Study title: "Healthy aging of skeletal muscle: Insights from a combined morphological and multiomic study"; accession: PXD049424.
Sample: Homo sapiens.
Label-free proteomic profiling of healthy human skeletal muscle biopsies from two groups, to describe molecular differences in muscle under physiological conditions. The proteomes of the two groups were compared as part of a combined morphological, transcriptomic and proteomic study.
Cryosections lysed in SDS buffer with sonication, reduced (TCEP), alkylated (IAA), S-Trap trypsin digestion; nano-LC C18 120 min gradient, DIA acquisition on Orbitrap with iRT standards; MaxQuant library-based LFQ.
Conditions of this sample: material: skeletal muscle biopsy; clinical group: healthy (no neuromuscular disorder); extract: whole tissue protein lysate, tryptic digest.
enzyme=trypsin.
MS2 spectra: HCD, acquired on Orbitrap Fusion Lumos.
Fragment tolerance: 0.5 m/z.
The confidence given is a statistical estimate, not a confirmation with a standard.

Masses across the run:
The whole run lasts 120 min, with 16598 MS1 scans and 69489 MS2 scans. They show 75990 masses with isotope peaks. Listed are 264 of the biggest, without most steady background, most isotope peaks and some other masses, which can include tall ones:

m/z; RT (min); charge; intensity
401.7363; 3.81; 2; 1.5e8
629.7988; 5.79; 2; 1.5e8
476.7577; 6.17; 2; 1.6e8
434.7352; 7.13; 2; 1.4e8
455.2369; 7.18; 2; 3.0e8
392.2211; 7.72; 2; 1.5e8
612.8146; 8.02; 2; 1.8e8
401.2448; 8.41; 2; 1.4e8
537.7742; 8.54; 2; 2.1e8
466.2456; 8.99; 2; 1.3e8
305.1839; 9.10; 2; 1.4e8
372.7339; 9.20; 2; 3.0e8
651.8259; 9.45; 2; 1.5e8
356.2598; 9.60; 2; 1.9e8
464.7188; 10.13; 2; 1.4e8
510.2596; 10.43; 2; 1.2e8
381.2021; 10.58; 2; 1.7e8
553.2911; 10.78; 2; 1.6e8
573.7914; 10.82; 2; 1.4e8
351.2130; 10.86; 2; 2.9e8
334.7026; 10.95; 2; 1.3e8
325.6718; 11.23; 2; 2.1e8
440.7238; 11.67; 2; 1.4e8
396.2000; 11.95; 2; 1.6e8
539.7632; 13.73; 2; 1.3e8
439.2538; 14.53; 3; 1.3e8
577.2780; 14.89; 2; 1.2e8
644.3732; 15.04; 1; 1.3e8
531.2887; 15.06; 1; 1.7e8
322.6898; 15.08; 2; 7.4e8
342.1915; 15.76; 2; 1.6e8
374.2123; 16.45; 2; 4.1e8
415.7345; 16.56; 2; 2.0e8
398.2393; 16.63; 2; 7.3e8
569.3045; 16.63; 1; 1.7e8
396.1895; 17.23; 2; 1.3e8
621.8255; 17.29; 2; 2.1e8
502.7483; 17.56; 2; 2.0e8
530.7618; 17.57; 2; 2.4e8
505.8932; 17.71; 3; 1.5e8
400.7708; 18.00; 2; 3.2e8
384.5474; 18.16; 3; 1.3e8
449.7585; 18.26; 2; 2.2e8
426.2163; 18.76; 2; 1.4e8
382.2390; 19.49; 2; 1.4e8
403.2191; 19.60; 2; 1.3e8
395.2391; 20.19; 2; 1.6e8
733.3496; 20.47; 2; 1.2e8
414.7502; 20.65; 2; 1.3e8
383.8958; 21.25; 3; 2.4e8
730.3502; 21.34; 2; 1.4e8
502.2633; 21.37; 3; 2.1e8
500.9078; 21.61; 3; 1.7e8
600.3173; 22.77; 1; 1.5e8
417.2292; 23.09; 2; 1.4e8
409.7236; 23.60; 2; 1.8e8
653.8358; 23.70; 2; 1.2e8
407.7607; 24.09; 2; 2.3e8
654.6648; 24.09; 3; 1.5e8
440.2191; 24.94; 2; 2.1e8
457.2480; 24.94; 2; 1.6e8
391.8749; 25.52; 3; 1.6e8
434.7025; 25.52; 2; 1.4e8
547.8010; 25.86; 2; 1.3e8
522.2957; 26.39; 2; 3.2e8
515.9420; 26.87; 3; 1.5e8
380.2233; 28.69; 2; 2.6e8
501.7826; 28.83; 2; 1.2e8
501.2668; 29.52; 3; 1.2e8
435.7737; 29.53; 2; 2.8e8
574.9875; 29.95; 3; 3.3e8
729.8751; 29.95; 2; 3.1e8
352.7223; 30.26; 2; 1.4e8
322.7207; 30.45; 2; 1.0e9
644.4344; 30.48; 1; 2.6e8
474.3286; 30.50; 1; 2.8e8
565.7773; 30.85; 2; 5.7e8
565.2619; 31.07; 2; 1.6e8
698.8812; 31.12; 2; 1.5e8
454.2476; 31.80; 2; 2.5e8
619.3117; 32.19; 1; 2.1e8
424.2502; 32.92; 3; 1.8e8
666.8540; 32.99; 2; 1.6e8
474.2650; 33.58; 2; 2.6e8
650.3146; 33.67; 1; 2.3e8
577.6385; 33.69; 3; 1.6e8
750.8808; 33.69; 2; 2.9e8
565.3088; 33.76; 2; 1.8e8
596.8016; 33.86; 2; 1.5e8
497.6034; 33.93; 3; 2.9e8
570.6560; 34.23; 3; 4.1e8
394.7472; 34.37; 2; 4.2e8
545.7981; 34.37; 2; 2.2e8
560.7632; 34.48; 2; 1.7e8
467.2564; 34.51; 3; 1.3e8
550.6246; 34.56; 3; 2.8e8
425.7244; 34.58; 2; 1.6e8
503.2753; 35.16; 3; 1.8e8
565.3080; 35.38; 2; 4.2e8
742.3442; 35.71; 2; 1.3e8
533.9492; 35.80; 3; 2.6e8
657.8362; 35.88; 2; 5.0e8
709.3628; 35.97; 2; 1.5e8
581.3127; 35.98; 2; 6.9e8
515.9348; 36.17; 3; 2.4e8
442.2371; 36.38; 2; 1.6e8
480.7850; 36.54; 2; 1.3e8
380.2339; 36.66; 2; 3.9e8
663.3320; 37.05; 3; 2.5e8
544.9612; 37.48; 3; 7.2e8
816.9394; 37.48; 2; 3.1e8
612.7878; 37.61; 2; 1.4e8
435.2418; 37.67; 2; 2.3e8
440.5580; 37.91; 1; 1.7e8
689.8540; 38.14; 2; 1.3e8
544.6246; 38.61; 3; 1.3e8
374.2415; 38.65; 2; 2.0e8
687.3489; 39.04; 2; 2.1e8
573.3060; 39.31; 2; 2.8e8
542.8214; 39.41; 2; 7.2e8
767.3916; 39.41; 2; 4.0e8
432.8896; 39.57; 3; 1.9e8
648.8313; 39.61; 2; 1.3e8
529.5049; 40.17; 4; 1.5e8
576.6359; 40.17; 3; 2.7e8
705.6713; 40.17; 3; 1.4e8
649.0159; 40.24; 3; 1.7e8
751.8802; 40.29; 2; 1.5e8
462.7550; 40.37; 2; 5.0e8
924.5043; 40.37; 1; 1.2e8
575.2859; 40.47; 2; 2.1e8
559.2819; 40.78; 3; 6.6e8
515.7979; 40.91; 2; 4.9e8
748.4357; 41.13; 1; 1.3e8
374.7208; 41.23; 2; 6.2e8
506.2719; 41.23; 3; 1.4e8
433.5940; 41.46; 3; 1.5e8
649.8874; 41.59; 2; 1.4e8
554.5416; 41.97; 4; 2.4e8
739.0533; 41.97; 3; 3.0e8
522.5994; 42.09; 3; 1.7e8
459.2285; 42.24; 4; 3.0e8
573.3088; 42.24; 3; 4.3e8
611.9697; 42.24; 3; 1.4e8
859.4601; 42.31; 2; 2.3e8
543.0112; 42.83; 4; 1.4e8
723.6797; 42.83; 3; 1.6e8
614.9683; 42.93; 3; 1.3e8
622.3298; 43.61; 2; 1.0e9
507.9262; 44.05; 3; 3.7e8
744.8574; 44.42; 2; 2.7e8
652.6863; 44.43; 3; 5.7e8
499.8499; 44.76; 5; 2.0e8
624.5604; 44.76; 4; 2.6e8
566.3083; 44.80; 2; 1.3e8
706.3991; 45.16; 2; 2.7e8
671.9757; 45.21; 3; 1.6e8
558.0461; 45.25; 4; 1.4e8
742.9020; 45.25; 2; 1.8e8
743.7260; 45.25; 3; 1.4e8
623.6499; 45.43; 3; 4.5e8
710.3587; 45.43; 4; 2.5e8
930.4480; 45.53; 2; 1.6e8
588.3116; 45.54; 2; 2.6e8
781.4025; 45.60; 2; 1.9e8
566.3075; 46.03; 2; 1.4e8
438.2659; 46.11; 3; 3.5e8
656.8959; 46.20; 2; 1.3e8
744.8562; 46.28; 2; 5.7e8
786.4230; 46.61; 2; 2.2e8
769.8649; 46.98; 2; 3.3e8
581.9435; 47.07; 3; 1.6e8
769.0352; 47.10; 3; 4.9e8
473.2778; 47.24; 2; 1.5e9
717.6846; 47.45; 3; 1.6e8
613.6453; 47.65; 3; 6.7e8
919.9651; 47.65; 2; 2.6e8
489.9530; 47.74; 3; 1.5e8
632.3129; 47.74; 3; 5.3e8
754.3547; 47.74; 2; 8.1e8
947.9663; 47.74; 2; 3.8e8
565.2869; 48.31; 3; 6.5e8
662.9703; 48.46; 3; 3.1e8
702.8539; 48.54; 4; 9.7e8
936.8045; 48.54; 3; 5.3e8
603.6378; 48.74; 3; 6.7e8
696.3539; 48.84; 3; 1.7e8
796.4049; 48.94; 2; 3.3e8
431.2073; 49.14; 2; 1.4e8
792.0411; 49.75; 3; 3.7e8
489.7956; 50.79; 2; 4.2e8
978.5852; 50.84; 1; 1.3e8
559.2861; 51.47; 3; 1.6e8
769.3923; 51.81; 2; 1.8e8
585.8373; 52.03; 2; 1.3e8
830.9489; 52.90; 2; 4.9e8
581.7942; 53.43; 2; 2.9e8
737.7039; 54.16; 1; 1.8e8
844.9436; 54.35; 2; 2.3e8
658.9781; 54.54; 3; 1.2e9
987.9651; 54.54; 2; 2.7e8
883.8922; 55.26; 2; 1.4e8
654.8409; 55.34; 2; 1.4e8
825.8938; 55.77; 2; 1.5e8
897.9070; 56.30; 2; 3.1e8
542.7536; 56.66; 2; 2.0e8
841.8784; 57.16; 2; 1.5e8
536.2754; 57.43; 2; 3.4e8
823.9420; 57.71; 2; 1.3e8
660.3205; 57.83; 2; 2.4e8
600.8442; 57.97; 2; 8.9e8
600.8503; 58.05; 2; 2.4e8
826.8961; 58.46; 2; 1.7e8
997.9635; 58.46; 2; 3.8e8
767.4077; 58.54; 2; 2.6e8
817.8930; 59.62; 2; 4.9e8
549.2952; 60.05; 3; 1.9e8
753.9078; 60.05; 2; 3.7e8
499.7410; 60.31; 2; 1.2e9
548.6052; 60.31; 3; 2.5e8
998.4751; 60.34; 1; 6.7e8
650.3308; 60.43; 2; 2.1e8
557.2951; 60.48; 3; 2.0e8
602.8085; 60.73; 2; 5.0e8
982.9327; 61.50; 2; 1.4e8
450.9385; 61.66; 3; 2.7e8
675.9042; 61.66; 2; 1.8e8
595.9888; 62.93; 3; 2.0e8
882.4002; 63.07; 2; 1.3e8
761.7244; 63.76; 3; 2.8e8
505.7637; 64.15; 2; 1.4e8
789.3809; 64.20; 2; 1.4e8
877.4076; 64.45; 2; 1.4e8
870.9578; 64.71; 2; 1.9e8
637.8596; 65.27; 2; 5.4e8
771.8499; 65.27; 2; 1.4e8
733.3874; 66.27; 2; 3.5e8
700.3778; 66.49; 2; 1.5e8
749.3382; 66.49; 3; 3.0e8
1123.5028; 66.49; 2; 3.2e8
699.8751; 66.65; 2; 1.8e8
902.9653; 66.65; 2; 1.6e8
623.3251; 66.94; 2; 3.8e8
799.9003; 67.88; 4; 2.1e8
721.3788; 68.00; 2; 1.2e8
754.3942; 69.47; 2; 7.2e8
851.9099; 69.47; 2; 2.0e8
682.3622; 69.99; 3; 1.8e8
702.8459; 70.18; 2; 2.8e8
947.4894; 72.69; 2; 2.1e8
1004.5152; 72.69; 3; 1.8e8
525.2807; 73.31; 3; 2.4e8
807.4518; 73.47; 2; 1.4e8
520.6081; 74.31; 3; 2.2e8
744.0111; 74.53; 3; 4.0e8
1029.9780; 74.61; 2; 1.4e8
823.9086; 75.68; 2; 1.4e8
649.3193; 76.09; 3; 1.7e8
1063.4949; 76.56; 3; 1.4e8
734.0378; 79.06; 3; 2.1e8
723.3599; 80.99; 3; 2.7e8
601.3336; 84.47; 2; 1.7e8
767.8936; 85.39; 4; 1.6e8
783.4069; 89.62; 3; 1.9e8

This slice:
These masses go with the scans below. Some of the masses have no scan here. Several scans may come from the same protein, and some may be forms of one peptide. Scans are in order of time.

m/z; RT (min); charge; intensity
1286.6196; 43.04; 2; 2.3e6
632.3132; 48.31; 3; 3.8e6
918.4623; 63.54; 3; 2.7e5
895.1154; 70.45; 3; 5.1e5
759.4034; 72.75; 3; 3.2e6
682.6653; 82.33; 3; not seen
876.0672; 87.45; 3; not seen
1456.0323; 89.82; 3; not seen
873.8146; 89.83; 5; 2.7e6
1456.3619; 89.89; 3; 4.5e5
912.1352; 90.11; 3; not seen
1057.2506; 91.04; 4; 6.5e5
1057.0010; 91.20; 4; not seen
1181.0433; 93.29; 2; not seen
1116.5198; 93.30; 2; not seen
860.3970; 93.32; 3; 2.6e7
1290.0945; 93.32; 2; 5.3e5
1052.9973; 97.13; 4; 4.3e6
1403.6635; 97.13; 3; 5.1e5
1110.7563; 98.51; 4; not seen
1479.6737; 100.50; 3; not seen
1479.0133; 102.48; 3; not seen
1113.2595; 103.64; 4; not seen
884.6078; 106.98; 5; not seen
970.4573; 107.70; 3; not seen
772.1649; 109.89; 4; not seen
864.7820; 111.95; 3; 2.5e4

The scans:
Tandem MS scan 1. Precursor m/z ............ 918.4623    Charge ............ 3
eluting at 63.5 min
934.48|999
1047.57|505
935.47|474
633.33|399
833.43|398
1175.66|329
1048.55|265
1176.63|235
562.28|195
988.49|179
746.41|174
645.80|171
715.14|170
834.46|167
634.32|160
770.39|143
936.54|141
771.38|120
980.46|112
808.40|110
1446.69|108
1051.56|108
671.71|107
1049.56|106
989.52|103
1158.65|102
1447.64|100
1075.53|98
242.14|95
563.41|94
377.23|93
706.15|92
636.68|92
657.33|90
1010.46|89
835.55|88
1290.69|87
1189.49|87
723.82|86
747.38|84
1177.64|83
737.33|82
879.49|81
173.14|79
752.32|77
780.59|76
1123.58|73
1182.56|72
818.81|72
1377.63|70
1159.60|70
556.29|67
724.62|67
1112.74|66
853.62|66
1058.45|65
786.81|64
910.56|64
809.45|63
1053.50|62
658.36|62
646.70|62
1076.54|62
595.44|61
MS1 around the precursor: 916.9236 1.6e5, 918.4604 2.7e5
Sequence: FAAEHTIFASNTSSLQITSIANATTR at M+1
Confidence in the match: 50%
Close rivals: FAAEHTIFASNTSSLQ[Deamidated]ITSIANATTR (35%)
Source protein: Hydroxyacyl-coenzyme A dehydrogenase, mitochondrial (HADH, Q16836), if the peptide is right
Identified fragments (best match): 377.23 (y3) | 556.29 (b5) | 562.28 (y5) | 563.41 (y5 iso1) | 595.44 (b11^2) | 633.33 (y6) | 634.32 (y6 iso1) | 645.80 (b12^2) | 657.33 (b6) | 723.82 (b14-H2O^2) | 746.41 (y7) | 747.38 (y7 iso1) | 752.32 (b7-H2O) | 770.39 (b7) | 780.59 (b15-H2O^2) | 833.43 (y8) | 834.46 (y8 iso1) | 853.62 (b16^2) | 934.48 (y9) | 935.47 (y9 iso1) | 988.49 (b9) | 989.52 (b9 iso1) | 1047.57 (y10) | 1051.56 (b20-H2O^2) | 1058.45 (b10-NH3) | 1075.53 (b10) | 1076.54 (b10 iso1) | 1158.65 (y11-NH3 or y22-H2O^2) | 1175.66 (y11) | 1176.63 (y11 iso1) | 1189.49 (b11) | 1290.69 (b12) | 1377.63 (b13) | 1446.69 (b14-H2O) | 1447.64 (b14-H2O iso1)

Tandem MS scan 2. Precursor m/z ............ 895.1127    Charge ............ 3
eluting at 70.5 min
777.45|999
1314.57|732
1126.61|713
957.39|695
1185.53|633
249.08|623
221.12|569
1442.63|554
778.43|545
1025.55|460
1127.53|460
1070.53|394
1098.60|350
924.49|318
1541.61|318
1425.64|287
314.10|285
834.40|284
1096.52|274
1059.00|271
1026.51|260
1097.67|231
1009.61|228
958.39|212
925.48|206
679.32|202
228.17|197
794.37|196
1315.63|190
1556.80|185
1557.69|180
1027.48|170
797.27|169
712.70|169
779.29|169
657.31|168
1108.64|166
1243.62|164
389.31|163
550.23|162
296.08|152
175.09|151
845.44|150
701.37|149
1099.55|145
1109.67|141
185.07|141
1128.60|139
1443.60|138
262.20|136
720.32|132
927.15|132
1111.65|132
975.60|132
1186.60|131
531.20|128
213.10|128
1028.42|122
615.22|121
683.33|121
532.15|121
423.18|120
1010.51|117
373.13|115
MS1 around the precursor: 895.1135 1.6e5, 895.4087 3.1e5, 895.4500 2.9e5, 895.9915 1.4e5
Sequence: ETVSQRPGATVPTDFATFPSSAFLR at M+1
Confidence in the match: 20%
Close rivals: ETVSQ[Deamidated]RPGATVPTDFATFPSSAFLR (5%)
Source protein: Isoform 3 of Dynactin subunit 1 (DCTN1, Q14203-3) (or a close relative), if the peptide is right
Identified fragments (best match): 175.09 (y1) | 213.10 (b2-H2O) | 389.31 (y7^2 or a4) | 683.33 (b6-H2O) | 701.37 (b6) | 720.32 (b14^2) | 777.45 (y7) | 778.43 (y7 iso1) | 794.37 (b15^2) | 924.49 (y8) | 925.48 (y8 iso1) | 1009.61 (b10-H2O) | 1025.55 (y9) | 1026.51 (y9 iso1) | 1096.52 (y10) | 1097.67 (y10 iso1) | 1098.60 (a11) | 1108.64 (b11-H2O) | 1109.67 (b11-H2O iso1) | 1126.61 (b11) | 1127.53 (b11 iso1) | 1243.62 (y11) | 1556.80 (y14) | 1557.69 (y14 iso1)

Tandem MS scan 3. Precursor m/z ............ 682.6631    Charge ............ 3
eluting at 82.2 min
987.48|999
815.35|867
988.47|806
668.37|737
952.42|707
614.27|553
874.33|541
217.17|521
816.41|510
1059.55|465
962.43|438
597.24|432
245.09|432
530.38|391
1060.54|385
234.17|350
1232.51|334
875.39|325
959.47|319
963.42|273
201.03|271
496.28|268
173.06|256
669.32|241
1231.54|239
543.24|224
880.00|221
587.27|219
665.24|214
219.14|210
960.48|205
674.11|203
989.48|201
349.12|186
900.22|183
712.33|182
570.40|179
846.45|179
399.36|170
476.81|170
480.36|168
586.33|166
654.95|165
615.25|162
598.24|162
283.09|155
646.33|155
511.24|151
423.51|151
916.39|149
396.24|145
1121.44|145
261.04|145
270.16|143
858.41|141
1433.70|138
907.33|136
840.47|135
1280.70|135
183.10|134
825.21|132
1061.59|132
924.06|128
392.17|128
Sequence: AEEFHPYIPFFATFDSK
Confidence in the match: 99%
Source protein: Calsequestrin-1 (CASQ1, P31415)
Identified fragments: 173.06 (a2) | 183.10 (b2-H2O) | 201.03 (b2) | 234.17 (y2) | 349.12 (y3) | 496.28 (y4) | 530.38 (y9^2) | 543.24 (b9^2) | 587.27 (y10^2) | 597.24 (y5) | 598.24 (y5 iso1) | 614.27 (b5) | 615.25 (b5 iso1) | 668.37 (y6 or y11^2) | 815.35 (y7) | 816.41 (y7 iso1) | 840.47 (b14-H2O^2) | 874.33 (b7) | 875.39 (b7 iso1) | 907.33 (b15^2) | 962.43 (y8) | 963.42 (y8 iso1) | 987.48 (b8) | 1059.55 (y9) | 1060.54 (y9 iso1) | 1231.54 (b10)

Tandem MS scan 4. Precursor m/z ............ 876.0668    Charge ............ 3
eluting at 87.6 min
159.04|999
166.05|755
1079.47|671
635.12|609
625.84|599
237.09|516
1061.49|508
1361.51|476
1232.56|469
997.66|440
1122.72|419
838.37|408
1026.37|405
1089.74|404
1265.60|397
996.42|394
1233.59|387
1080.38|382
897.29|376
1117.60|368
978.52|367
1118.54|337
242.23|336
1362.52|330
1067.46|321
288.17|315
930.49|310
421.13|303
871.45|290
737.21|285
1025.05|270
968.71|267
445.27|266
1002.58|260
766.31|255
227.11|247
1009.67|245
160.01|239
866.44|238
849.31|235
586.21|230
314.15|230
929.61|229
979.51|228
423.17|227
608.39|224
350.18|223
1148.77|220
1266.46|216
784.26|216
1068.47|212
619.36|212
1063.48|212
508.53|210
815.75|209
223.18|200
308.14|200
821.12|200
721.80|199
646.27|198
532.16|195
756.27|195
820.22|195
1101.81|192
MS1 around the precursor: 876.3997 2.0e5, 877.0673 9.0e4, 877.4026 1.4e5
Sequence: LKPESMYETWEDDMDGIHIVAF
Confidence in the match: 99%
Source protein: Calsequestrin-1 (CASQ1, P31415)
Identified fragments: 159.04 (immonium W) | 166.05 (y1) | 237.09 (y2) | 242.23 (b2) | 350.18 (y6^2) | 586.21 (y5) | 821.12 (b21^3) | 838.37 (y21^3) | 849.31 (b7) | 871.45 (y8) | 978.52 (b8) | 979.51 (b8 iso1) | 1002.58 (y9) | 1061.49 (b9-H2O) | 1079.47 (b9) | 1080.38 (b9 iso1) | 1089.74 (b18^2) | 1117.60 (y10) | 1232.56 (y11) | 1233.59 (y11 iso1) | 1265.60 (b10) | 1266.46 (b10 iso1) | 1361.51 (y12) | 1362.52 (y12 iso1)

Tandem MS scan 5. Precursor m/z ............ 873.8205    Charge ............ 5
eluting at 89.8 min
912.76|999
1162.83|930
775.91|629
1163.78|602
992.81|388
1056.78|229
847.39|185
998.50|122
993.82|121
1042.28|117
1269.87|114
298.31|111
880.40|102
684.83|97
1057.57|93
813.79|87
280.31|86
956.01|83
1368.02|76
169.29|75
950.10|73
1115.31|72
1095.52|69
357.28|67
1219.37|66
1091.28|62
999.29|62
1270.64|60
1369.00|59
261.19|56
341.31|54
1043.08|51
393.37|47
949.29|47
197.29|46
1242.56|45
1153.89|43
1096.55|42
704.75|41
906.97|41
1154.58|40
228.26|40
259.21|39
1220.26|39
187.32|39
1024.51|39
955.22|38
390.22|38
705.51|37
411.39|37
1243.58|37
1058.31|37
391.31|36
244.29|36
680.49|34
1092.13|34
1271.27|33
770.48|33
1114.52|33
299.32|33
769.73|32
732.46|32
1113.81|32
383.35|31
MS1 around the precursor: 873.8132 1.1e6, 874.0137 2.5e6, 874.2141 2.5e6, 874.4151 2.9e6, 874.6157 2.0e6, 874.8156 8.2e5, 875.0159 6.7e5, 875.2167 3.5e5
Sequence: LNEIDFYEAFMEEPVTIPDKPNSEEEIVNFVEEHRR
Confidence in the match: 90%
Source protein: Calsequestrin-1 (CASQ1, P31415)
Identified fragments: 228.26 (b2) | 357.28 (b3) | 732.46 (b6) | 992.81 (y16^2) | 998.50 (y25^3) | 1024.51 (b8) | 1042.28 (y26^3) | 1056.78 (y17^2) | 1095.52 (b9) | 1096.55 (b9 iso1) | 1162.83 (y19^2) | 1219.37 (y20^2) | 1242.56 (b10) | 1243.58 (b10 iso1) | 1269.87 (y21^2)

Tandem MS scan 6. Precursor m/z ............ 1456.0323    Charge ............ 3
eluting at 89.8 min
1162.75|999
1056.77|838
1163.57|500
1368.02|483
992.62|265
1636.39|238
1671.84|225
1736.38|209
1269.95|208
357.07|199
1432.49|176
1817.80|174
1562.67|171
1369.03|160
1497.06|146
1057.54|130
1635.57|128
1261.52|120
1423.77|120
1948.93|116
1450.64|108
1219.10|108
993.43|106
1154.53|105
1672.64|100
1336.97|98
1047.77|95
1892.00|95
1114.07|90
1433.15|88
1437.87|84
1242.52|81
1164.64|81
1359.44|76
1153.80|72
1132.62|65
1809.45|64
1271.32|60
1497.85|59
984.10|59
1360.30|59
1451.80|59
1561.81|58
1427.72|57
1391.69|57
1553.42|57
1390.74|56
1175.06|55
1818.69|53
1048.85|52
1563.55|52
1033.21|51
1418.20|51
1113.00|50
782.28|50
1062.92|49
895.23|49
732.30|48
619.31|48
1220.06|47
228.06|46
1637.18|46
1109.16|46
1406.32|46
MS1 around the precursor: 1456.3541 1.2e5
Sequence: LNEIDFYEAFMEEPVTIPDKPN[Deamidated]SEEEIVNFVEEHRR
Confidence in the match: 15%
Close rivals: LNEIDFYEAFMEEPVTIPDKPNSEEEIVN[Deamidated]FVEEHRR (10%)
Source protein: Calsequestrin-1 (CASQ1, P31415), if the peptide is right
Identified fragments (best match): 228.06 (b2) | 357.07 (b3) | 732.30 (b6) | 895.23 (b7) | 1056.77 (y17^2) | 1154.53 (y19-NH3^2 or y19-H2O^2) | 1162.75 (y19^2) | 1242.52 (b10) | 1269.95 (y21^2) | 1368.02 (y23^2) | 1423.77 (y24-H2O^2) | 1427.72 (y11) | 1432.49 (y24^2) | 1497.06 (y25^2) | 1562.67 (y26^2) | 1636.39 (y27^2) | 1671.84 (y28^2) | 1736.38 (y29^2) | 1817.80 (y30^2) | 1948.93 (y32^2)

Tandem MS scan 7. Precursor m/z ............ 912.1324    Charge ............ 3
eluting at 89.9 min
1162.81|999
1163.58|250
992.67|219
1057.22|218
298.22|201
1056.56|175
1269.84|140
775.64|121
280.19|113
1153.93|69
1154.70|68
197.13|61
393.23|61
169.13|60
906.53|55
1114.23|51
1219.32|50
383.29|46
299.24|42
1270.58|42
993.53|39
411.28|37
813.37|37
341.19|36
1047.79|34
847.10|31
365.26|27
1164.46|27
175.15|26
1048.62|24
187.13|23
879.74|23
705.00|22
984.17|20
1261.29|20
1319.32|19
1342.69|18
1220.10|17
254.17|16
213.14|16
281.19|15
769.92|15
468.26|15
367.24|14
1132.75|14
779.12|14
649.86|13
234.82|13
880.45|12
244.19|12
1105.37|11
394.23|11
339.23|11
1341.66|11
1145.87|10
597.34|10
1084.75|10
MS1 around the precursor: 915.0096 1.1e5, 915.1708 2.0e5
Relative to scan 5, the neutral mass is about 1630.69 Da lighter. The peaks in common include scan 5's y16^2, y17^2, y19^2, y20^2 and y21^2.
Sequence: PVTIPDKPNSEEEIVNFVEEHRR
Confidence in the match: 99%
Source protein: Calsequestrin-1 (CASQ1, P31415)
Identified fragments: 169.13 (a2) | 175.15 (y1) | 197.13 (b2) | 280.19 (b3-H2O) | 298.22 (b3) | 383.29 (a4) | 393.23 (b4-H2O) | 394.23 (b4-H2O iso1) | 411.28 (b4) | 705.00 (y17^3) | 775.64 (b14^2 or y19^3) | 813.37 (y20^3) | 847.10 (y21^3) | 992.67 (y16^2) | 1056.56 (y17^2) | 1114.23 (y18^2) | 1162.81 (y19^2) | 1219.32 (y20^2) | 1269.84 (y21^2)

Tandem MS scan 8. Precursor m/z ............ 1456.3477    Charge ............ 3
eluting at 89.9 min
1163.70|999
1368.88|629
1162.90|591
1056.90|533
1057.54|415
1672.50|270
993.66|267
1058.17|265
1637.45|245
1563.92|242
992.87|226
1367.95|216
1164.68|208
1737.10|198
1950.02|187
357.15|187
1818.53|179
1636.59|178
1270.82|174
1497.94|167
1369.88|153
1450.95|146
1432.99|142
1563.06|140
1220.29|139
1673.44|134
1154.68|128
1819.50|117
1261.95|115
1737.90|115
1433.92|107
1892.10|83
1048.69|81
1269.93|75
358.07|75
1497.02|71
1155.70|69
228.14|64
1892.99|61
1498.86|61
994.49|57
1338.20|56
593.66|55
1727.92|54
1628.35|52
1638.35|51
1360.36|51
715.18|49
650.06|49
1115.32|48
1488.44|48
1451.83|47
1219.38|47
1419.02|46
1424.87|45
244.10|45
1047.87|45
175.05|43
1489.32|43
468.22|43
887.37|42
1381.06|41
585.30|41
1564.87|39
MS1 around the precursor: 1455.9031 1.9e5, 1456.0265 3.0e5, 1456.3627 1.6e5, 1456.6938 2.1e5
Sequence: LNEIDFYEAFMEEPVTIPDKPNSEEEIVN[Deamidated]FVEEHRR at M+1
Confidence in the match: 50%
Close rivals: LNEIDFYEAFMEEPVTIPDKPN[Deamidated]SEEEIVNFVEEHRR at M+1 (40%)
Source protein: Calsequestrin-1 (CASQ1, P31415)
Identified fragments (best match): 175.05 (y1) | 228.14 (b2) | 357.15 (b3) | 468.22 (y3) | 585.30 (b5) | 593.66 (y9^2) | 887.37 (y14^2) | 1056.90 (y17^2) | 1162.90 (y19^2) | 1269.93 (y21^2) | 1367.95 (y23^2) | 1432.99 (y24^2) | 1488.44 (y25-H2O^2) | 1563.06 (y26^2) | 1636.59 (y27^2) | 1950.02 (b33^2)

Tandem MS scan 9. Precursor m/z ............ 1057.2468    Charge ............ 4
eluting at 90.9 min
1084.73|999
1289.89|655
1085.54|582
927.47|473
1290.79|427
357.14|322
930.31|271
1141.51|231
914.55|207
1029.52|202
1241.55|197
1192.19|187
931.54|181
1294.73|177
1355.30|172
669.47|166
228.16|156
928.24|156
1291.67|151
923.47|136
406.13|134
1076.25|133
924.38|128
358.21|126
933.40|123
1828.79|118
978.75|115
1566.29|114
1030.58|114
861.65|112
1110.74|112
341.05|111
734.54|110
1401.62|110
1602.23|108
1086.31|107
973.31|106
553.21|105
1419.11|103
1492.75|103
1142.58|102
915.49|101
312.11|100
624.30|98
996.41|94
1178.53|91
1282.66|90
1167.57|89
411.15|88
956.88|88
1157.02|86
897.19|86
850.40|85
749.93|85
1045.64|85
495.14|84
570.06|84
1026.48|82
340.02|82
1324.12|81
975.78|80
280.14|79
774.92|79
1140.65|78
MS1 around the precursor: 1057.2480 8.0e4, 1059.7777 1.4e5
Sequence: LNEIDFYEAFM[Oxidation]EEPVTIPDKPN[Deamidated]SEEEIVNFVEEHR
Confidence in the match: 50%
Close rivals: LNEIDFYEAFM[Oxidation]EEPVTIPDKPNSEEEIVN[Deamidated]FVEEHR (20%)
Source protein: Calsequestrin-1 (CASQ1, P31415), if the peptide is right
Identified fragments (best match): 228.16 (b2) | 312.11 (y2) | 357.14 (b3) | 553.21 (y4-NH3) | 669.47 (y5) | 930.31 (y7) | 1029.52 (y8) | 1030.58 (y8 iso1) | 1076.25 (y18-H2O^2) | 1084.73 (y18^2) | 1141.51 (y19^2) | 1142.58 (y9) | 1192.19 (y20^2) | 1241.55 (y21^2) | 1289.89 (y22^2) | 1419.11 (y24^2) | 1492.75 (y25^2) | 1566.29 (y26^2) | 1602.23 (y27^2) | 1828.79 (y15 or b31^2)

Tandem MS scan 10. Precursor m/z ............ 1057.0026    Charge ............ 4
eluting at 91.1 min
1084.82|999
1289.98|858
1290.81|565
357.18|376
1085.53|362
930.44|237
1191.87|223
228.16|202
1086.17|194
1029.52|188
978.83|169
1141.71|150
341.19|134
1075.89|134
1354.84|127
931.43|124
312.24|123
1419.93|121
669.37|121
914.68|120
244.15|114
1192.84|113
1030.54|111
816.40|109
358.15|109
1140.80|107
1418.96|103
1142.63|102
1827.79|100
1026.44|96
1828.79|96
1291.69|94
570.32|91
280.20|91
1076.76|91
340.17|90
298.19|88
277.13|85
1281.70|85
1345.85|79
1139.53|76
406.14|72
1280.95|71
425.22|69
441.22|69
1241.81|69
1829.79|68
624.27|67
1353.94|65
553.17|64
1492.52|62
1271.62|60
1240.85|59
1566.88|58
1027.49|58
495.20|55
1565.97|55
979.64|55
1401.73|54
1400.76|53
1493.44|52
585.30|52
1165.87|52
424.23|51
Sequence: LNEIDFYEAFM[Oxidation]EEPVTIPDKPNSEEEIVNFVEEHR
Confidence in the match: 90%
Source protein: Calsequestrin-1 (CASQ1, P31415)
Identified fragments: 228.16 (b2) | 312.24 (y2) | 340.17 (b3-NH3) | 357.18 (b3) | 358.15 (b3 iso1) | 424.23 (y3-NH3) | 441.22 (y3) | 553.17 (y4-NH3) | 570.32 (y4) | 585.30 (b5) | 669.37 (y5) | 816.40 (y6) | 914.68 (y15^2) | 930.44 (y7) | 931.43 (y7 iso1) | 978.83 (y16^2) | 1029.52 (y8) | 1030.54 (y8 iso1) | 1084.82 (y18^2) | 1142.63 (y9) | 1191.87 (y20^2) | 1271.62 (y10) | 1289.98 (y22^2) | 1400.76 (y11) | 1401.73 (y11 iso1) | 1418.96 (y24^2) | 1492.52 (y25^2) | 1565.97 (y26^2) | 1827.79 (y15) | 1828.79 (y15 iso1)

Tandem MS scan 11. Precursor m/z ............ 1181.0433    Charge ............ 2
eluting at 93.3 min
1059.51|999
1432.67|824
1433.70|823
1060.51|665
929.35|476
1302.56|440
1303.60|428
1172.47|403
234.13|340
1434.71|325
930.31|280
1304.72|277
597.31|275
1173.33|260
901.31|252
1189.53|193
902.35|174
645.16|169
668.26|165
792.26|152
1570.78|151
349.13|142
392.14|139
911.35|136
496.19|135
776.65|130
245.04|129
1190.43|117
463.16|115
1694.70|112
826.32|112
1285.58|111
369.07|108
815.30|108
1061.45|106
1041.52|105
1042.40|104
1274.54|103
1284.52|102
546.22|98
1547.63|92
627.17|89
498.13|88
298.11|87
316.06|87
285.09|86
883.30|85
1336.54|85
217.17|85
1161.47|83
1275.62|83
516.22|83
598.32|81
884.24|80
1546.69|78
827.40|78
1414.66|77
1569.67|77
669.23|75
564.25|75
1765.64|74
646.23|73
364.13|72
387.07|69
Relative to scan 3, the neutral mass is about 315.10 Da heavier. Recurring here: that scan's y2, y3, y4, y5, y7 and y9. Shifted by that mass: that scan's b2 to 516.22 (b5 here), b5 to 929.35 (b8 here), b7 to 1189.53 (b10 here), b8 to 1302.56 (b11 here), b10 to 1546.69 (b13 here).
Sequence: EDAAEEFHPYIPFFATFDSK
Confidence in the match: 99%
Source protein: Calsequestrin-1 (CASQ1, P31415)
Identified fragments: 217.17 (a2 or y2-NH3) | 234.13 (y2) | 245.04 (b2) | 298.11 (b3-H2O) | 316.06 (b3) | 349.13 (y3) | 369.07 (b4-H2O) | 387.07 (b4) | 496.19 (y4) | 498.13 (b5-H2O) | 516.22 (b5) | 597.31 (y5) | 598.32 (y5 iso1) | 627.17 (b6-H2O) | 645.16 (b6) | 646.23 (b6 iso1) | 668.26 (y6) | 669.23 (y6 iso1) | 792.26 (b7) | 815.30 (y7) | 901.31 (a8) | 911.35 (b8-H2O) | 929.35 (b8) | 930.31 (b8 iso1) | 1041.52 (y9-H2O) | 1059.51 (y9) | 1060.51 (y9 iso1) | 1161.47 (a10) | 1189.53 (b10) | 1190.43 (b10 iso1) | 1274.54 (a11) | 1284.52 (b11-H2O) | 1302.56 (b11) | 1303.60 (b11 iso1) | 1414.66 (y12-H2O) | 1432.67 (y12) | 1433.70 (y12 iso1) | 1546.69 (b13) | 1547.63 (b13 iso1) | 1569.67 (y13)

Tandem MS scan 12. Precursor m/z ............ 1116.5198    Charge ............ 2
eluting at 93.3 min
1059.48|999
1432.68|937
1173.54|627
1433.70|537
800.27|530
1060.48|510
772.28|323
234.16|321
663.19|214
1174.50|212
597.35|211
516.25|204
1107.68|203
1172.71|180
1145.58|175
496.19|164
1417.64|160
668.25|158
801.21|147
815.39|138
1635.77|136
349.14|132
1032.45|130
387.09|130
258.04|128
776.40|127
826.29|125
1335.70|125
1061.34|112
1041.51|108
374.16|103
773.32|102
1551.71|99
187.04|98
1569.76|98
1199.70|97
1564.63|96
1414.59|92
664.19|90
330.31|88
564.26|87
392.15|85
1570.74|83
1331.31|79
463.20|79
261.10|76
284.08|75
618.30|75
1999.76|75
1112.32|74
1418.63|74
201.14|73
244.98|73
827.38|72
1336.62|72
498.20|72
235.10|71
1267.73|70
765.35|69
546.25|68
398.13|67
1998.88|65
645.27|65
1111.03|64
Compared with scan 11, the neutral mass is about 129.05 Da lighter. Shared peaks include scan 11's y3, y4, y5, y6, y7, y9, y12 and y13. Shifted by that mass: scan 11's b3 to 187.04 (b2 here), b4 to 258.04 (b3 here), b5 to 387.09 (b4 here), b6 to 516.25 (b5 here), b7 to 663.19 (b6 here).
Sequence: DAAEEFHPYIPFFATFDSK
Confidence in the match: 99%
Source protein: Calsequestrin-1 (CASQ1, P31415)
Identified fragments: 187.04 (b2) | 234.16 (y2) | 258.04 (b3) | 349.14 (y3) | 387.09 (b4) | 496.19 (y4) | 498.20 (b5-H2O) | 516.25 (b5) | 597.35 (y5) | 645.27 (b6-H2O) | 663.19 (b6) | 664.19 (b6 iso1) | 668.25 (y6) | 772.28 (a7) | 776.40 (y13-H2O^2) | 800.27 (b7) | 801.21 (b7 iso1) | 815.39 (y7) | 1032.45 (a9) | 1041.51 (y9-H2O) | 1059.48 (y9) | 1107.68 (prec-H2O^2) | 1172.71 (y10) | 1173.54 (b10) | 1174.50 (b10 iso1) | 1335.70 (y11) | 1336.62 (y11 iso1) | 1414.59 (y12-H2O) | 1417.64 (b12) | 1418.63 (b12 iso1) | 1432.68 (y12) | 1433.70 (y12 iso1) | 1551.71 (y13-H2O) | 1564.63 (b13) | 1569.76 (y13) | 1570.74 (y13 iso1) | 1635.77 (b14) | 1998.88 (b17) | 1999.76 (b17 iso1)

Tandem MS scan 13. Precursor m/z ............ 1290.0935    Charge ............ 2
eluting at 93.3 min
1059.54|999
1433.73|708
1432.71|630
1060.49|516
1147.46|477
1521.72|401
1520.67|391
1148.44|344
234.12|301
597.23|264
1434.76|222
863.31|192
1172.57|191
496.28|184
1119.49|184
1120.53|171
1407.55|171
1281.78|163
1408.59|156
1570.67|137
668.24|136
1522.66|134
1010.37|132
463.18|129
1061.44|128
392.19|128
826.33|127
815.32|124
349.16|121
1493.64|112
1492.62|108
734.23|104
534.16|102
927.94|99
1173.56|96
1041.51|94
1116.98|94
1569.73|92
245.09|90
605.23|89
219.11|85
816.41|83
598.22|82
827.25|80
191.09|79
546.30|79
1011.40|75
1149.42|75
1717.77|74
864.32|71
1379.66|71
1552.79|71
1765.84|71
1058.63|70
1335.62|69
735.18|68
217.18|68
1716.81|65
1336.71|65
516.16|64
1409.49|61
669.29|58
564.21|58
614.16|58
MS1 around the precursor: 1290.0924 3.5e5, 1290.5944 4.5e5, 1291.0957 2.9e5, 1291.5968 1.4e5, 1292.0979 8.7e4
Relative to scan 11, this peptide measures about 218.10 Da heavier. Shared peaks include scan 11's y3, y4, y5, y6, y7, y9, y12 and y13. Moved by the same mass: scan 11's b2 to 463.18 (b4 here), b3 to 534.16 (b5 here), b4 to 605.23 (b6 here), b5 to 734.23 (b7 here), b6 to 863.31 (b8 here).
Sequence: AFEDAAEEFHPYIPFFATFDSK
Confidence in the match: 99%
Source protein: Calsequestrin-1 (CASQ1, P31415)
Identified fragments: 191.09 (a2) | 217.18 (y2-NH3) | 219.11 (b2) | 234.12 (y2) | 349.16 (y3) | 463.18 (b4) | 496.28 (y4) | 516.16 (b5-H2O) | 534.16 (b5) | 597.23 (y5) | 598.22 (y5 iso1) | 605.23 (b6) | 668.24 (y6) | 669.29 (y6 iso1) | 734.23 (b7) | 815.32 (y7) | 816.41 (y7 iso1) | 863.31 (b8) | 864.32 (b8 iso1) | 1010.37 (b9) | 1011.40 (b9 iso1) | 1041.51 (y9-H2O) | 1059.54 (y9) | 1060.49 (y9 iso1) | 1116.98 (y19^2) | 1119.49 (a10) | 1147.46 (b10) | 1148.44 (b10 iso1) | 1172.57 (y10) | 1173.56 (y10 iso1) | 1335.62 (y11) | 1336.71 (y11 iso1) | 1379.66 (a12) | 1407.55 (b12) | 1408.59 (b12 iso1) | 1432.71 (y12) | 1492.62 (a13) | 1520.67 (b13) | 1521.72 (b13 iso1) | 1552.79 (y13-NH3) | 1569.73 (y13) | 1716.81 (y14) | 1717.77 (y14 iso1)

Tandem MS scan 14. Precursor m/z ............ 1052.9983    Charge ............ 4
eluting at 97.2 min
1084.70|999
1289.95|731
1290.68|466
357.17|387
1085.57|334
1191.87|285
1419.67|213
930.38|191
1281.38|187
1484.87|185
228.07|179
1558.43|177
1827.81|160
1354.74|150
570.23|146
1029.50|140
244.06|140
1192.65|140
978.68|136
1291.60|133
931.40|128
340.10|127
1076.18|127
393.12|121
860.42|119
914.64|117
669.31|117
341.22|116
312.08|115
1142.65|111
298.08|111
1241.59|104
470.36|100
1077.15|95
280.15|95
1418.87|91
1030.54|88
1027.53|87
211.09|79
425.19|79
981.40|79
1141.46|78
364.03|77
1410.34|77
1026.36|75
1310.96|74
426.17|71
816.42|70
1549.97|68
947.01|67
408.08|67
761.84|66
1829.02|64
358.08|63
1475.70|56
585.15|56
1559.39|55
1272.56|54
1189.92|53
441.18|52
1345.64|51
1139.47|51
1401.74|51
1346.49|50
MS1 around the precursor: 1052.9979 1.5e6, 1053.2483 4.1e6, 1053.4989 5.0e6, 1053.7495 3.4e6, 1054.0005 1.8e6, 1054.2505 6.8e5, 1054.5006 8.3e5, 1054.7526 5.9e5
Compared with scan 10, the neutral mass is about 16.02 Da lighter. Shared peaks include that scan's y6, y7, y8, y9, y16^2, y18^2, y22^2 and y24^2.
Sequence: LNEIDFYEAFMEEPVTIPDKPNSEEEIVNFVEEHR
Confidence in the match: 99%
Source protein: Calsequestrin-1 (CASQ1, P31415)
Identified fragments: 211.09 (b2-NH3) | 228.07 (b2) | 312.08 (y2) | 340.10 (b3-NH3) | 357.17 (b3) | 358.08 (b3 iso1) | 441.18 (y3) | 470.36 (b4) | 570.23 (y4) | 585.15 (b5) | 669.31 (y5) | 816.42 (y6) | 860.42 (y22^3) | 914.64 (y15^2 or b15^2) | 930.38 (y7) | 931.40 (y7 iso1) | 978.68 (y16^2) | 1029.50 (y8) | 1030.54 (y8 iso1) | 1084.70 (y18^2) | 1141.46 (y19^2) | 1142.65 (y9) | 1191.87 (y20^2 or b20^2) | 1289.95 (y22^2) | 1418.87 (y24^2) | 1827.81 (y15 or b15)

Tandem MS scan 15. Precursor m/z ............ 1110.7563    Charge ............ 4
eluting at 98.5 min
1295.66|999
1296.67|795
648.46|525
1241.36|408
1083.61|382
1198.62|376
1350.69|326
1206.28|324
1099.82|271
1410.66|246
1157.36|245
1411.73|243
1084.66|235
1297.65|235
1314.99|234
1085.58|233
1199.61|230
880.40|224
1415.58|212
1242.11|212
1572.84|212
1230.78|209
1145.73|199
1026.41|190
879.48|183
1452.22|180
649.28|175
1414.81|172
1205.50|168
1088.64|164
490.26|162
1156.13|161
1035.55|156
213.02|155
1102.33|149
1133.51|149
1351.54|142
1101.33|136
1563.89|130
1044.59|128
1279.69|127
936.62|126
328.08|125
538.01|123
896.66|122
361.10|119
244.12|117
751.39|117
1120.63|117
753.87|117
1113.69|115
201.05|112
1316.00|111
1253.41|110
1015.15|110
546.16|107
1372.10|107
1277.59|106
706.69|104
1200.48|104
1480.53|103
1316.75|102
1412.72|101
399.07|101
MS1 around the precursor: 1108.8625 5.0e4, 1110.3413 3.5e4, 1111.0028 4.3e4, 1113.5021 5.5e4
Sequence: LKPESMYETWEDDMDGIHIVAFAEEADPDGFEFLETLK + a sodium ion in place of a proton (+21.982 Da) (site open)
Confidence in the match: 90%
Source protein: Calsequestrin-1 (CASQ1, P31415)
Identified fragments: 361.10 (y3) | 490.26 (y4 or b4) | 648.46 (y11^2) | 879.48 (y7) | 1015.15 (y18^2) | 1026.41 (y8) | 1083.61 (y9) | 1084.66 (y9 iso1) | 1157.36 (b19^2) | 1198.62 (y10) | 1199.61 (y10 iso1) | 1206.28 (b20^2) | 1295.66 (y11) | 1296.67 (y11 iso1) | 1410.66 (y12) | 1411.73 (y12 iso1) | 1415.58 (b24^2) | 1480.53 (b25^2)

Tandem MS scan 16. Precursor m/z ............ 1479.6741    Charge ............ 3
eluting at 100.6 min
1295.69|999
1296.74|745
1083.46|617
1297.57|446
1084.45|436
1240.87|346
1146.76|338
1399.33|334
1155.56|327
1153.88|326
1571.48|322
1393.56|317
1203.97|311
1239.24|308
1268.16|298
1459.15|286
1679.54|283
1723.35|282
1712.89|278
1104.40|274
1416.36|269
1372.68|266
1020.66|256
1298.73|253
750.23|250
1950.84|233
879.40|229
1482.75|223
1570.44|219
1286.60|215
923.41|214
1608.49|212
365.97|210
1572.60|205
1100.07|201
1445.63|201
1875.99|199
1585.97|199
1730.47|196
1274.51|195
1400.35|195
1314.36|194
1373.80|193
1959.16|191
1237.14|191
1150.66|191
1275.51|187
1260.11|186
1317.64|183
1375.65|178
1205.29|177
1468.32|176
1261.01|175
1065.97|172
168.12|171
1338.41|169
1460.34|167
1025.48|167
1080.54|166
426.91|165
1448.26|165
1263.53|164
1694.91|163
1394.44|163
Sequence: LKPESM[Oxidation]YETWEDDMDGIHIVAFAEEADPDGFEFLETLK at M+3
Confidence in the match: 35%
Close rivals: LKPESMYETWEDDM[Oxidation]DGIHIVAFAEEADPDGFEFLETLK at M+3 (15%); LKP[Oxidation]ESMYETWEDDMDGIHIVAFAEEADPDGFEFLETLK at M+3 (5%)
Source protein: Calsequestrin-1 (CASQ1, P31415), if the peptide is right
Identified fragments (best match): 750.23 (y6) | 879.40 (y7) | 1083.46 (y9) | 1084.45 (y9 iso1) | 1153.88 (b19^2) | 1203.97 (b20^2) | 1237.14 (y22-H2O^2) | 1239.24 (b21^2) | 1263.53 (b10-H2O) | 1274.51 (y23^2) | 1295.69 (y11) | 1296.74 (y11 iso1) | 1393.56 (b11-NH3 or y12-NH3) | 1468.32 (b25-H2O^2) | 1570.44 (b27^2)

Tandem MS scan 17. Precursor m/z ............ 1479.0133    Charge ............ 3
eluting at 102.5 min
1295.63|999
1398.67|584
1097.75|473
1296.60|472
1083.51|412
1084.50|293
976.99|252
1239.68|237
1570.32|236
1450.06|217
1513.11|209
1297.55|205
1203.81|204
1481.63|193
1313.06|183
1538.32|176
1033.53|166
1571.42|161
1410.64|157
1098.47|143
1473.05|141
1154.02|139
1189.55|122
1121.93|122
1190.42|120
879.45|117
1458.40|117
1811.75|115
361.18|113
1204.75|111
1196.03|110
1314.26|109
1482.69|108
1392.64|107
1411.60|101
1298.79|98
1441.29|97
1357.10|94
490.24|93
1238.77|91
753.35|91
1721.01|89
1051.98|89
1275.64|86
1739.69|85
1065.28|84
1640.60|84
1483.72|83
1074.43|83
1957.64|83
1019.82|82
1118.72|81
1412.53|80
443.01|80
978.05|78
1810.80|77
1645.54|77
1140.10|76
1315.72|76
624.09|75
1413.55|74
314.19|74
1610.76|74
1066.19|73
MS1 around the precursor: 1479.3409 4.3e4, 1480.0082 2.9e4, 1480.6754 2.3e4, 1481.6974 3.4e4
Sequence: LKPESM[Oxidation]YETWEDDMDGIHIVAFAEEADPDGFEFLETLK at M+1
Confidence in the match: 65%
Close rivals: LKP[Oxidation]ESMYETWEDDMDGIHIVAFAEEADPDGFEFLETLK at M+1 (15%); LKPESMYETWEDDM[Oxidation]DGIHIVAFAEEADPDGFEFLETLK at M+1 (5%)
Source protein: Calsequestrin-1 (CASQ1, P31415)
Identified fragments (best match): 361.18 (y3) | 490.24 (y4) | 879.45 (y7) | 1051.98 (y28^3) | 1083.51 (y9) | 1084.50 (y9 iso1) | 1097.75 (b18^2) | 1154.02 (b19^2) | 1189.55 (y21^2) | 1203.81 (b20^2) | 1295.63 (y11) | 1296.60 (y11 iso1) | 1313.06 (b22^2) | 1315.72 (b34^3) | 1398.67 (y36^3) | 1410.64 (y12 or b11) | 1441.29 (y37^3) | 1481.63 (y13) | 1482.69 (y13 iso1) | 1513.11 (b26^2 or y27^2) | 1570.32 (b27^2) | 1610.76 (y14) | 1640.60 (b13) | 1721.01 (y30^2) | 1739.69 (y15) | 1810.80 (y16)

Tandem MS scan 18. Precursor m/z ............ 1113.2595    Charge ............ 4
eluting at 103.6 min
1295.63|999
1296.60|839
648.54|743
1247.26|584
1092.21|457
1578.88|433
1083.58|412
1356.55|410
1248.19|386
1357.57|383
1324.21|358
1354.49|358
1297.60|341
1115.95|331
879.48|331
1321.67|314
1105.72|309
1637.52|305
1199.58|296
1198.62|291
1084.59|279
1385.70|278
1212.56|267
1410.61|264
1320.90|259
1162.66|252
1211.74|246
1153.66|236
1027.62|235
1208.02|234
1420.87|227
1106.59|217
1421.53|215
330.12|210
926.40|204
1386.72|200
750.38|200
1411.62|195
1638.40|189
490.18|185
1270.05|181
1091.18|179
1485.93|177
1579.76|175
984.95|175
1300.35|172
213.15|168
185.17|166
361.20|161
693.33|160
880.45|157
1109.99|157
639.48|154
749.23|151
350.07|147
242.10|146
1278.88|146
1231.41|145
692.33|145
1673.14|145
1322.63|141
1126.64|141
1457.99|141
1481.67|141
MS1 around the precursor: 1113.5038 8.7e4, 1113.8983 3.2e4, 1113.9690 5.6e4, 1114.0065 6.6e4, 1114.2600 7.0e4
Compared with scan 15, this peptide measures about 10.01 Da heavier. Recurring here: that scan's y3, y7, y9, y10, y11 and y11^2. Moved by the same mass, divided by the ion's charge: that scan's b20^2 to 1211.74, b24^2 to 1420.87.
Sequence: LKPESM[Oxidation]YETWEDDM[Oxidation]DGIHIVAFAEEADPDGFEFLETLK
Confidence in the match: 85%
Source protein: Calsequestrin-1 (CASQ1, P31415)
Identified fragments: 242.10 (b2) | 361.20 (y3) | 490.18 (y4) | 648.54 (y11^2) | 750.38 (y6) | 879.48 (y7) | 880.45 (y7 iso1) | 1083.58 (y9) | 1084.59 (y9 iso1) | 1105.72 (b18^2) | 1198.62 (y10) | 1211.74 (b20^2) | 1247.26 (b21^2) | 1295.63 (y11) | 1296.60 (y11 iso1) | 1320.90 (b22^2 or b34^3) | 1356.55 (b23^2) | 1410.61 (b11 or y12) | 1420.87 (b24^2) | 1481.67 (y13)

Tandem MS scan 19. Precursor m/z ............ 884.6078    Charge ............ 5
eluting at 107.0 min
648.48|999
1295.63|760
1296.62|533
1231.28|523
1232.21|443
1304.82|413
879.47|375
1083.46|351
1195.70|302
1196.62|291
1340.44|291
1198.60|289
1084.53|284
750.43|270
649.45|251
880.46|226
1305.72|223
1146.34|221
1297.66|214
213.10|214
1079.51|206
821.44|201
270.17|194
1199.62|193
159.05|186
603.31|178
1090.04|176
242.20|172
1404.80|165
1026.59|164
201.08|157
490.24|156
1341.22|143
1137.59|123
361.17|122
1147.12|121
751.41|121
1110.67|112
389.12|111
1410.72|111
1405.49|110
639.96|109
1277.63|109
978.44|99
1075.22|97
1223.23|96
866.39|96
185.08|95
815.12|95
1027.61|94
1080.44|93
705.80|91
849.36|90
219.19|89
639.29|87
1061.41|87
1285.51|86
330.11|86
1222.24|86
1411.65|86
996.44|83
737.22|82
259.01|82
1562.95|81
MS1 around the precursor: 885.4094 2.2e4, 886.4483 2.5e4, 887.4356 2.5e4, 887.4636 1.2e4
Sequence: LKPESMYETWEDDMDGIHIVAFAEEADPDGFEFLETLK at M+1
Confidence in the match: 99%
Source protein: Calsequestrin-1 (CASQ1, P31415)
Identified fragments: 159.05 (immonium W) | 242.20 (b2) | 361.17 (y3) | 490.24 (y4) | 603.31 (y5) | 648.48 (y11^2) | 705.80 (y12^2) | 750.43 (y6) | 751.41 (y6 iso1) | 849.36 (b7) | 879.47 (y7) | 880.46 (y7 iso1) | 978.44 (b8) | 1026.59 (y8) | 1027.61 (y8 iso1) | 1061.41 (b9-H2O) | 1079.51 (b9) | 1080.44 (b9 iso1) | 1083.46 (y9) | 1084.53 (y9 iso1) | 1146.34 (b19^2) | 1195.70 (b20^2) | 1198.60 (y10) | 1199.62 (y10 iso1) | 1222.24 (b21-H2O^2) | 1231.28 (b21^2) | 1277.63 (y11-H2O) | 1295.63 (y11) | 1296.62 (y11 iso1) | 1304.82 (b22^2) | 1340.44 (b23^2) | 1404.80 (b24^2) | 1410.72 (y12) | 1411.65 (y12 iso1)

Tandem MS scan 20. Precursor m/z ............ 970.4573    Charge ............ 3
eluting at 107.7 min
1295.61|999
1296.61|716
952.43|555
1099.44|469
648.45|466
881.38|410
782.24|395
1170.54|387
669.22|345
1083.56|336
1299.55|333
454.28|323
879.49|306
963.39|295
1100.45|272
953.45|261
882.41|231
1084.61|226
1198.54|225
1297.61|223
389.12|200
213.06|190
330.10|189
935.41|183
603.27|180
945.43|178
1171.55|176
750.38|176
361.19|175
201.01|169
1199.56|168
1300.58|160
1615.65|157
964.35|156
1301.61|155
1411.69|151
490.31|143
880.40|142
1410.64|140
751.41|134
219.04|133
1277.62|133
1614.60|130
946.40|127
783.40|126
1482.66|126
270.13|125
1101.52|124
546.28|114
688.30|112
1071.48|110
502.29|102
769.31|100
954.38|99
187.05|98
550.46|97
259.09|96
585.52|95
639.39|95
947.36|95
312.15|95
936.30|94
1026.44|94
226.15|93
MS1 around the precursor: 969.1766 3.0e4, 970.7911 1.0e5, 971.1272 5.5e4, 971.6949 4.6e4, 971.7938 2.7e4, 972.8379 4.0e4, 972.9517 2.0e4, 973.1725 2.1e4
Compared with scan 15, the neutral mass is about 1530.65 Da lighter. The peaks in common include that scan's y3, y7, y8, y9, y10, y11, y11^2 and y12.
Sequence: DMDGIHIVAFAEEADPDGFEFLETLK
Confidence in the match: 99%
Source protein: Calsequestrin-1 (CASQ1, P31415)
Identified fragments: 219.04 (a2) | 361.19 (y3) | 490.31 (y4) | 550.46 (b10^2) | 603.27 (y5) | 648.45 (y11^2) | 669.22 (b6) | 750.38 (y6) | 782.24 (b7) | 783.40 (b7 iso1) | 879.49 (y7) | 880.40 (y7 iso1) | 881.38 (b8) | 882.41 (b8 iso1) | 952.43 (b9) | 953.45 (b9 iso1) | 1026.44 (y8) | 1071.48 (a10 or b20-H2O^2) | 1083.56 (y9) | 1084.61 (y9 iso1) | 1099.44 (b10) | 1100.45 (b10 iso1) | 1170.54 (b11) | 1171.55 (b11 iso1) | 1198.54 (y10) | 1199.56 (y10 iso1) | 1277.62 (y11-H2O) | 1295.61 (y11) | 1296.61 (y11 iso1) | 1299.55 (b12) | 1300.58 (b12 iso1) | 1410.64 (y12) | 1411.69 (y12 iso1) | 1614.60 (b15) | 1615.65 (b15 iso1)

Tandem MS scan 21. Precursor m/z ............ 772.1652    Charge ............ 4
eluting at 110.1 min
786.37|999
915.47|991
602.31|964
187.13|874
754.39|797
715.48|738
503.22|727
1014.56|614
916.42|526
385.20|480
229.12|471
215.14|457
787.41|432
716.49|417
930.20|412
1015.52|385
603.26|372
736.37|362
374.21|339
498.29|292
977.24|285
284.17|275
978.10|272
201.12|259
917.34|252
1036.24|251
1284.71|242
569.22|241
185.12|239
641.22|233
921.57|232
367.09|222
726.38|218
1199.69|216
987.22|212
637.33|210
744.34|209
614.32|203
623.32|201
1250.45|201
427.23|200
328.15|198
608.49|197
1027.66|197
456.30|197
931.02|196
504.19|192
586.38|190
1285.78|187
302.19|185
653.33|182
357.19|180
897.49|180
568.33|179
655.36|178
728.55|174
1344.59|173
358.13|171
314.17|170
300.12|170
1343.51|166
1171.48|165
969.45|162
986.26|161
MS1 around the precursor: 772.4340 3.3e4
Sequence: TLSTIATSTDAASVVHSTDLVVEAIVENLK at M+1
Confidence in the match: 85%
Source protein: Hydroxyacyl-coenzyme A dehydrogenase, mitochondrial (HADH, Q16836)
Identified fragments: 187.13 (a2) | 215.14 (b2) | 284.17 (b3-H2O) | 302.19 (b3) | 357.19 (y3-NH3) | 374.21 (y3) | 385.20 (b4-H2O) | 498.29 (b5-H2O) | 503.22 (y4) | 504.19 (y4 iso1) | 569.22 (b6-H2O) | 602.31 (y5) | 603.26 (y5 iso1) | 715.48 (y6) | 716.49 (y6 iso1) | 786.37 (y7) | 787.41 (y7 iso1) | 897.49 (y8-H2O) | 915.47 (y8) | 916.42 (y8 iso1) | 930.20 (b19^2) | 1014.56 (y9) | 1015.52 (y9 iso1) | 1036.24 (b21^2)

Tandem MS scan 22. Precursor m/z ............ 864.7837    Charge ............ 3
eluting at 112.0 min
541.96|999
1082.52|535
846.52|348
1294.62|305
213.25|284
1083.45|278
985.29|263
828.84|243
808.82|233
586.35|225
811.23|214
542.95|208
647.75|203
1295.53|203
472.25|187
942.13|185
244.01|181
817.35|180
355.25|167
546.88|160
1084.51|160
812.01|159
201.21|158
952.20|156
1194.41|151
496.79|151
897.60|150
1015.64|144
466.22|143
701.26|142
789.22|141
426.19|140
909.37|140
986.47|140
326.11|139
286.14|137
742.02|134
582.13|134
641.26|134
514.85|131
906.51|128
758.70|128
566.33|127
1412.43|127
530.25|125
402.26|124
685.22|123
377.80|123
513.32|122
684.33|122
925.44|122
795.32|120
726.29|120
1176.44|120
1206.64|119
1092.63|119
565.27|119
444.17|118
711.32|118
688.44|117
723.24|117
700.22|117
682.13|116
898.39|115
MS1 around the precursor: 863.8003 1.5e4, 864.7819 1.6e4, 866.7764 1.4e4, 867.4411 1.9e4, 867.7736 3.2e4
Sequence: none found

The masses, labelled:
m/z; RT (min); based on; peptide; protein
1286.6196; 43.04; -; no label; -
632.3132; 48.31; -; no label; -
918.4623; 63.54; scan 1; FAAEHTIFASNTSSLQITSIANATTR at M+1 (only a guess); HADH, if the peptide is right
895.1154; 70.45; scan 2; ETVSQRPGATVPTDFATFPSSAFLR at M+1 (only a guess); DCTN1 (or a close relative), if the peptide is right
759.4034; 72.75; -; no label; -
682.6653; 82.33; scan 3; AEEFHPYIPFFATFDSK; CASQ1
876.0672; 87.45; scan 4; LKPESMYETWEDDMDGIHIVAF; CASQ1
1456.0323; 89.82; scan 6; LNEIDFYEAFMEEPVTIPDKPN[Deamidated]SEEEIVNFVEEHRR (only a guess); CASQ1, if the peptide is right
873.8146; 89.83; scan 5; LNEIDFYEAFMEEPVTIPDKPNSEEEIVNFVEEHRR; CASQ1
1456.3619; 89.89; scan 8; LNEIDFYEAFMEEPVTIPDKPNSEEEIVN[Deamidated]FVEEHRR at M+1 (uncertain); CASQ1
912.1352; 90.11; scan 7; PVTIPDKPNSEEEIVNFVEEHRR; CASQ1
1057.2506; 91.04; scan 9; LNEIDFYEAFM[Oxidation]EEPVTIPDKPN[Deamidated]SEEEIVNFVEEHR (uncertain); CASQ1, if the peptide is right
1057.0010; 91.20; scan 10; LNEIDFYEAFM[Oxidation]EEPVTIPDKPNSEEEIVNFVEEHR; CASQ1
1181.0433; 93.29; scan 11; EDAAEEFHPYIPFFATFDSK; CASQ1
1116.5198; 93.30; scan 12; DAAEEFHPYIPFFATFDSK; CASQ1
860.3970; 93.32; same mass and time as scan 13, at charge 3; AFEDAAEEFHPYIPFFATFDSK; CASQ1
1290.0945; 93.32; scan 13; AFEDAAEEFHPYIPFFATFDSK; CASQ1
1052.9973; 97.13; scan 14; LNEIDFYEAFMEEPVTIPDKPNSEEEIVNFVEEHR; CASQ1
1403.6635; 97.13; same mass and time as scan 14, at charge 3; LNEIDFYEAFMEEPVTIPDKPNSEEEIVNFVEEHR; CASQ1
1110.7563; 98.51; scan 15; LKPESMYETWEDDMDGIHIVAFAEEADPDGFEFLETLK + a sodium ion in place of a proton (+21.982 Da) (site open); CASQ1
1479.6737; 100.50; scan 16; LKPESM[Oxidation]YETWEDDMDGIHIVAFAEEADPDGFEFLETLK at M+3 (only a guess); CASQ1, if the peptide is right
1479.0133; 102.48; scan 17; LKPESM[Oxidation]YETWEDDMDGIHIVAFAEEADPDGFEFLETLK at M+1 (site uncertain); CASQ1
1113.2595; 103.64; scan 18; LKPESM[Oxidation]YETWEDDM[Oxidation]DGIHIVAFAEEADPDGFEFLETLK; CASQ1
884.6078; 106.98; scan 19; LKPESMYETWEDDMDGIHIVAFAEEADPDGFEFLETLK at M+1; CASQ1
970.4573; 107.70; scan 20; DMDGIHIVAFAEEADPDGFEFLETLK; CASQ1
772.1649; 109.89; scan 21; TLSTIATSTDAASVVHSTDLVVEAIVENLK at M+1; HADH
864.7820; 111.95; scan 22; no label; -

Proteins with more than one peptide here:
- Scans 3, 4, 5, 7, 8, 10, 11, 12, 13, 14, 15, 17, 18, 19 and 20: 10 peptides of Calsequestrin-1 (CASQ1, P31415). These scans cover residues 196-217, 226-261 and 267-304 of its 396 residues. Scans 6, 9 and 16 may belong here too.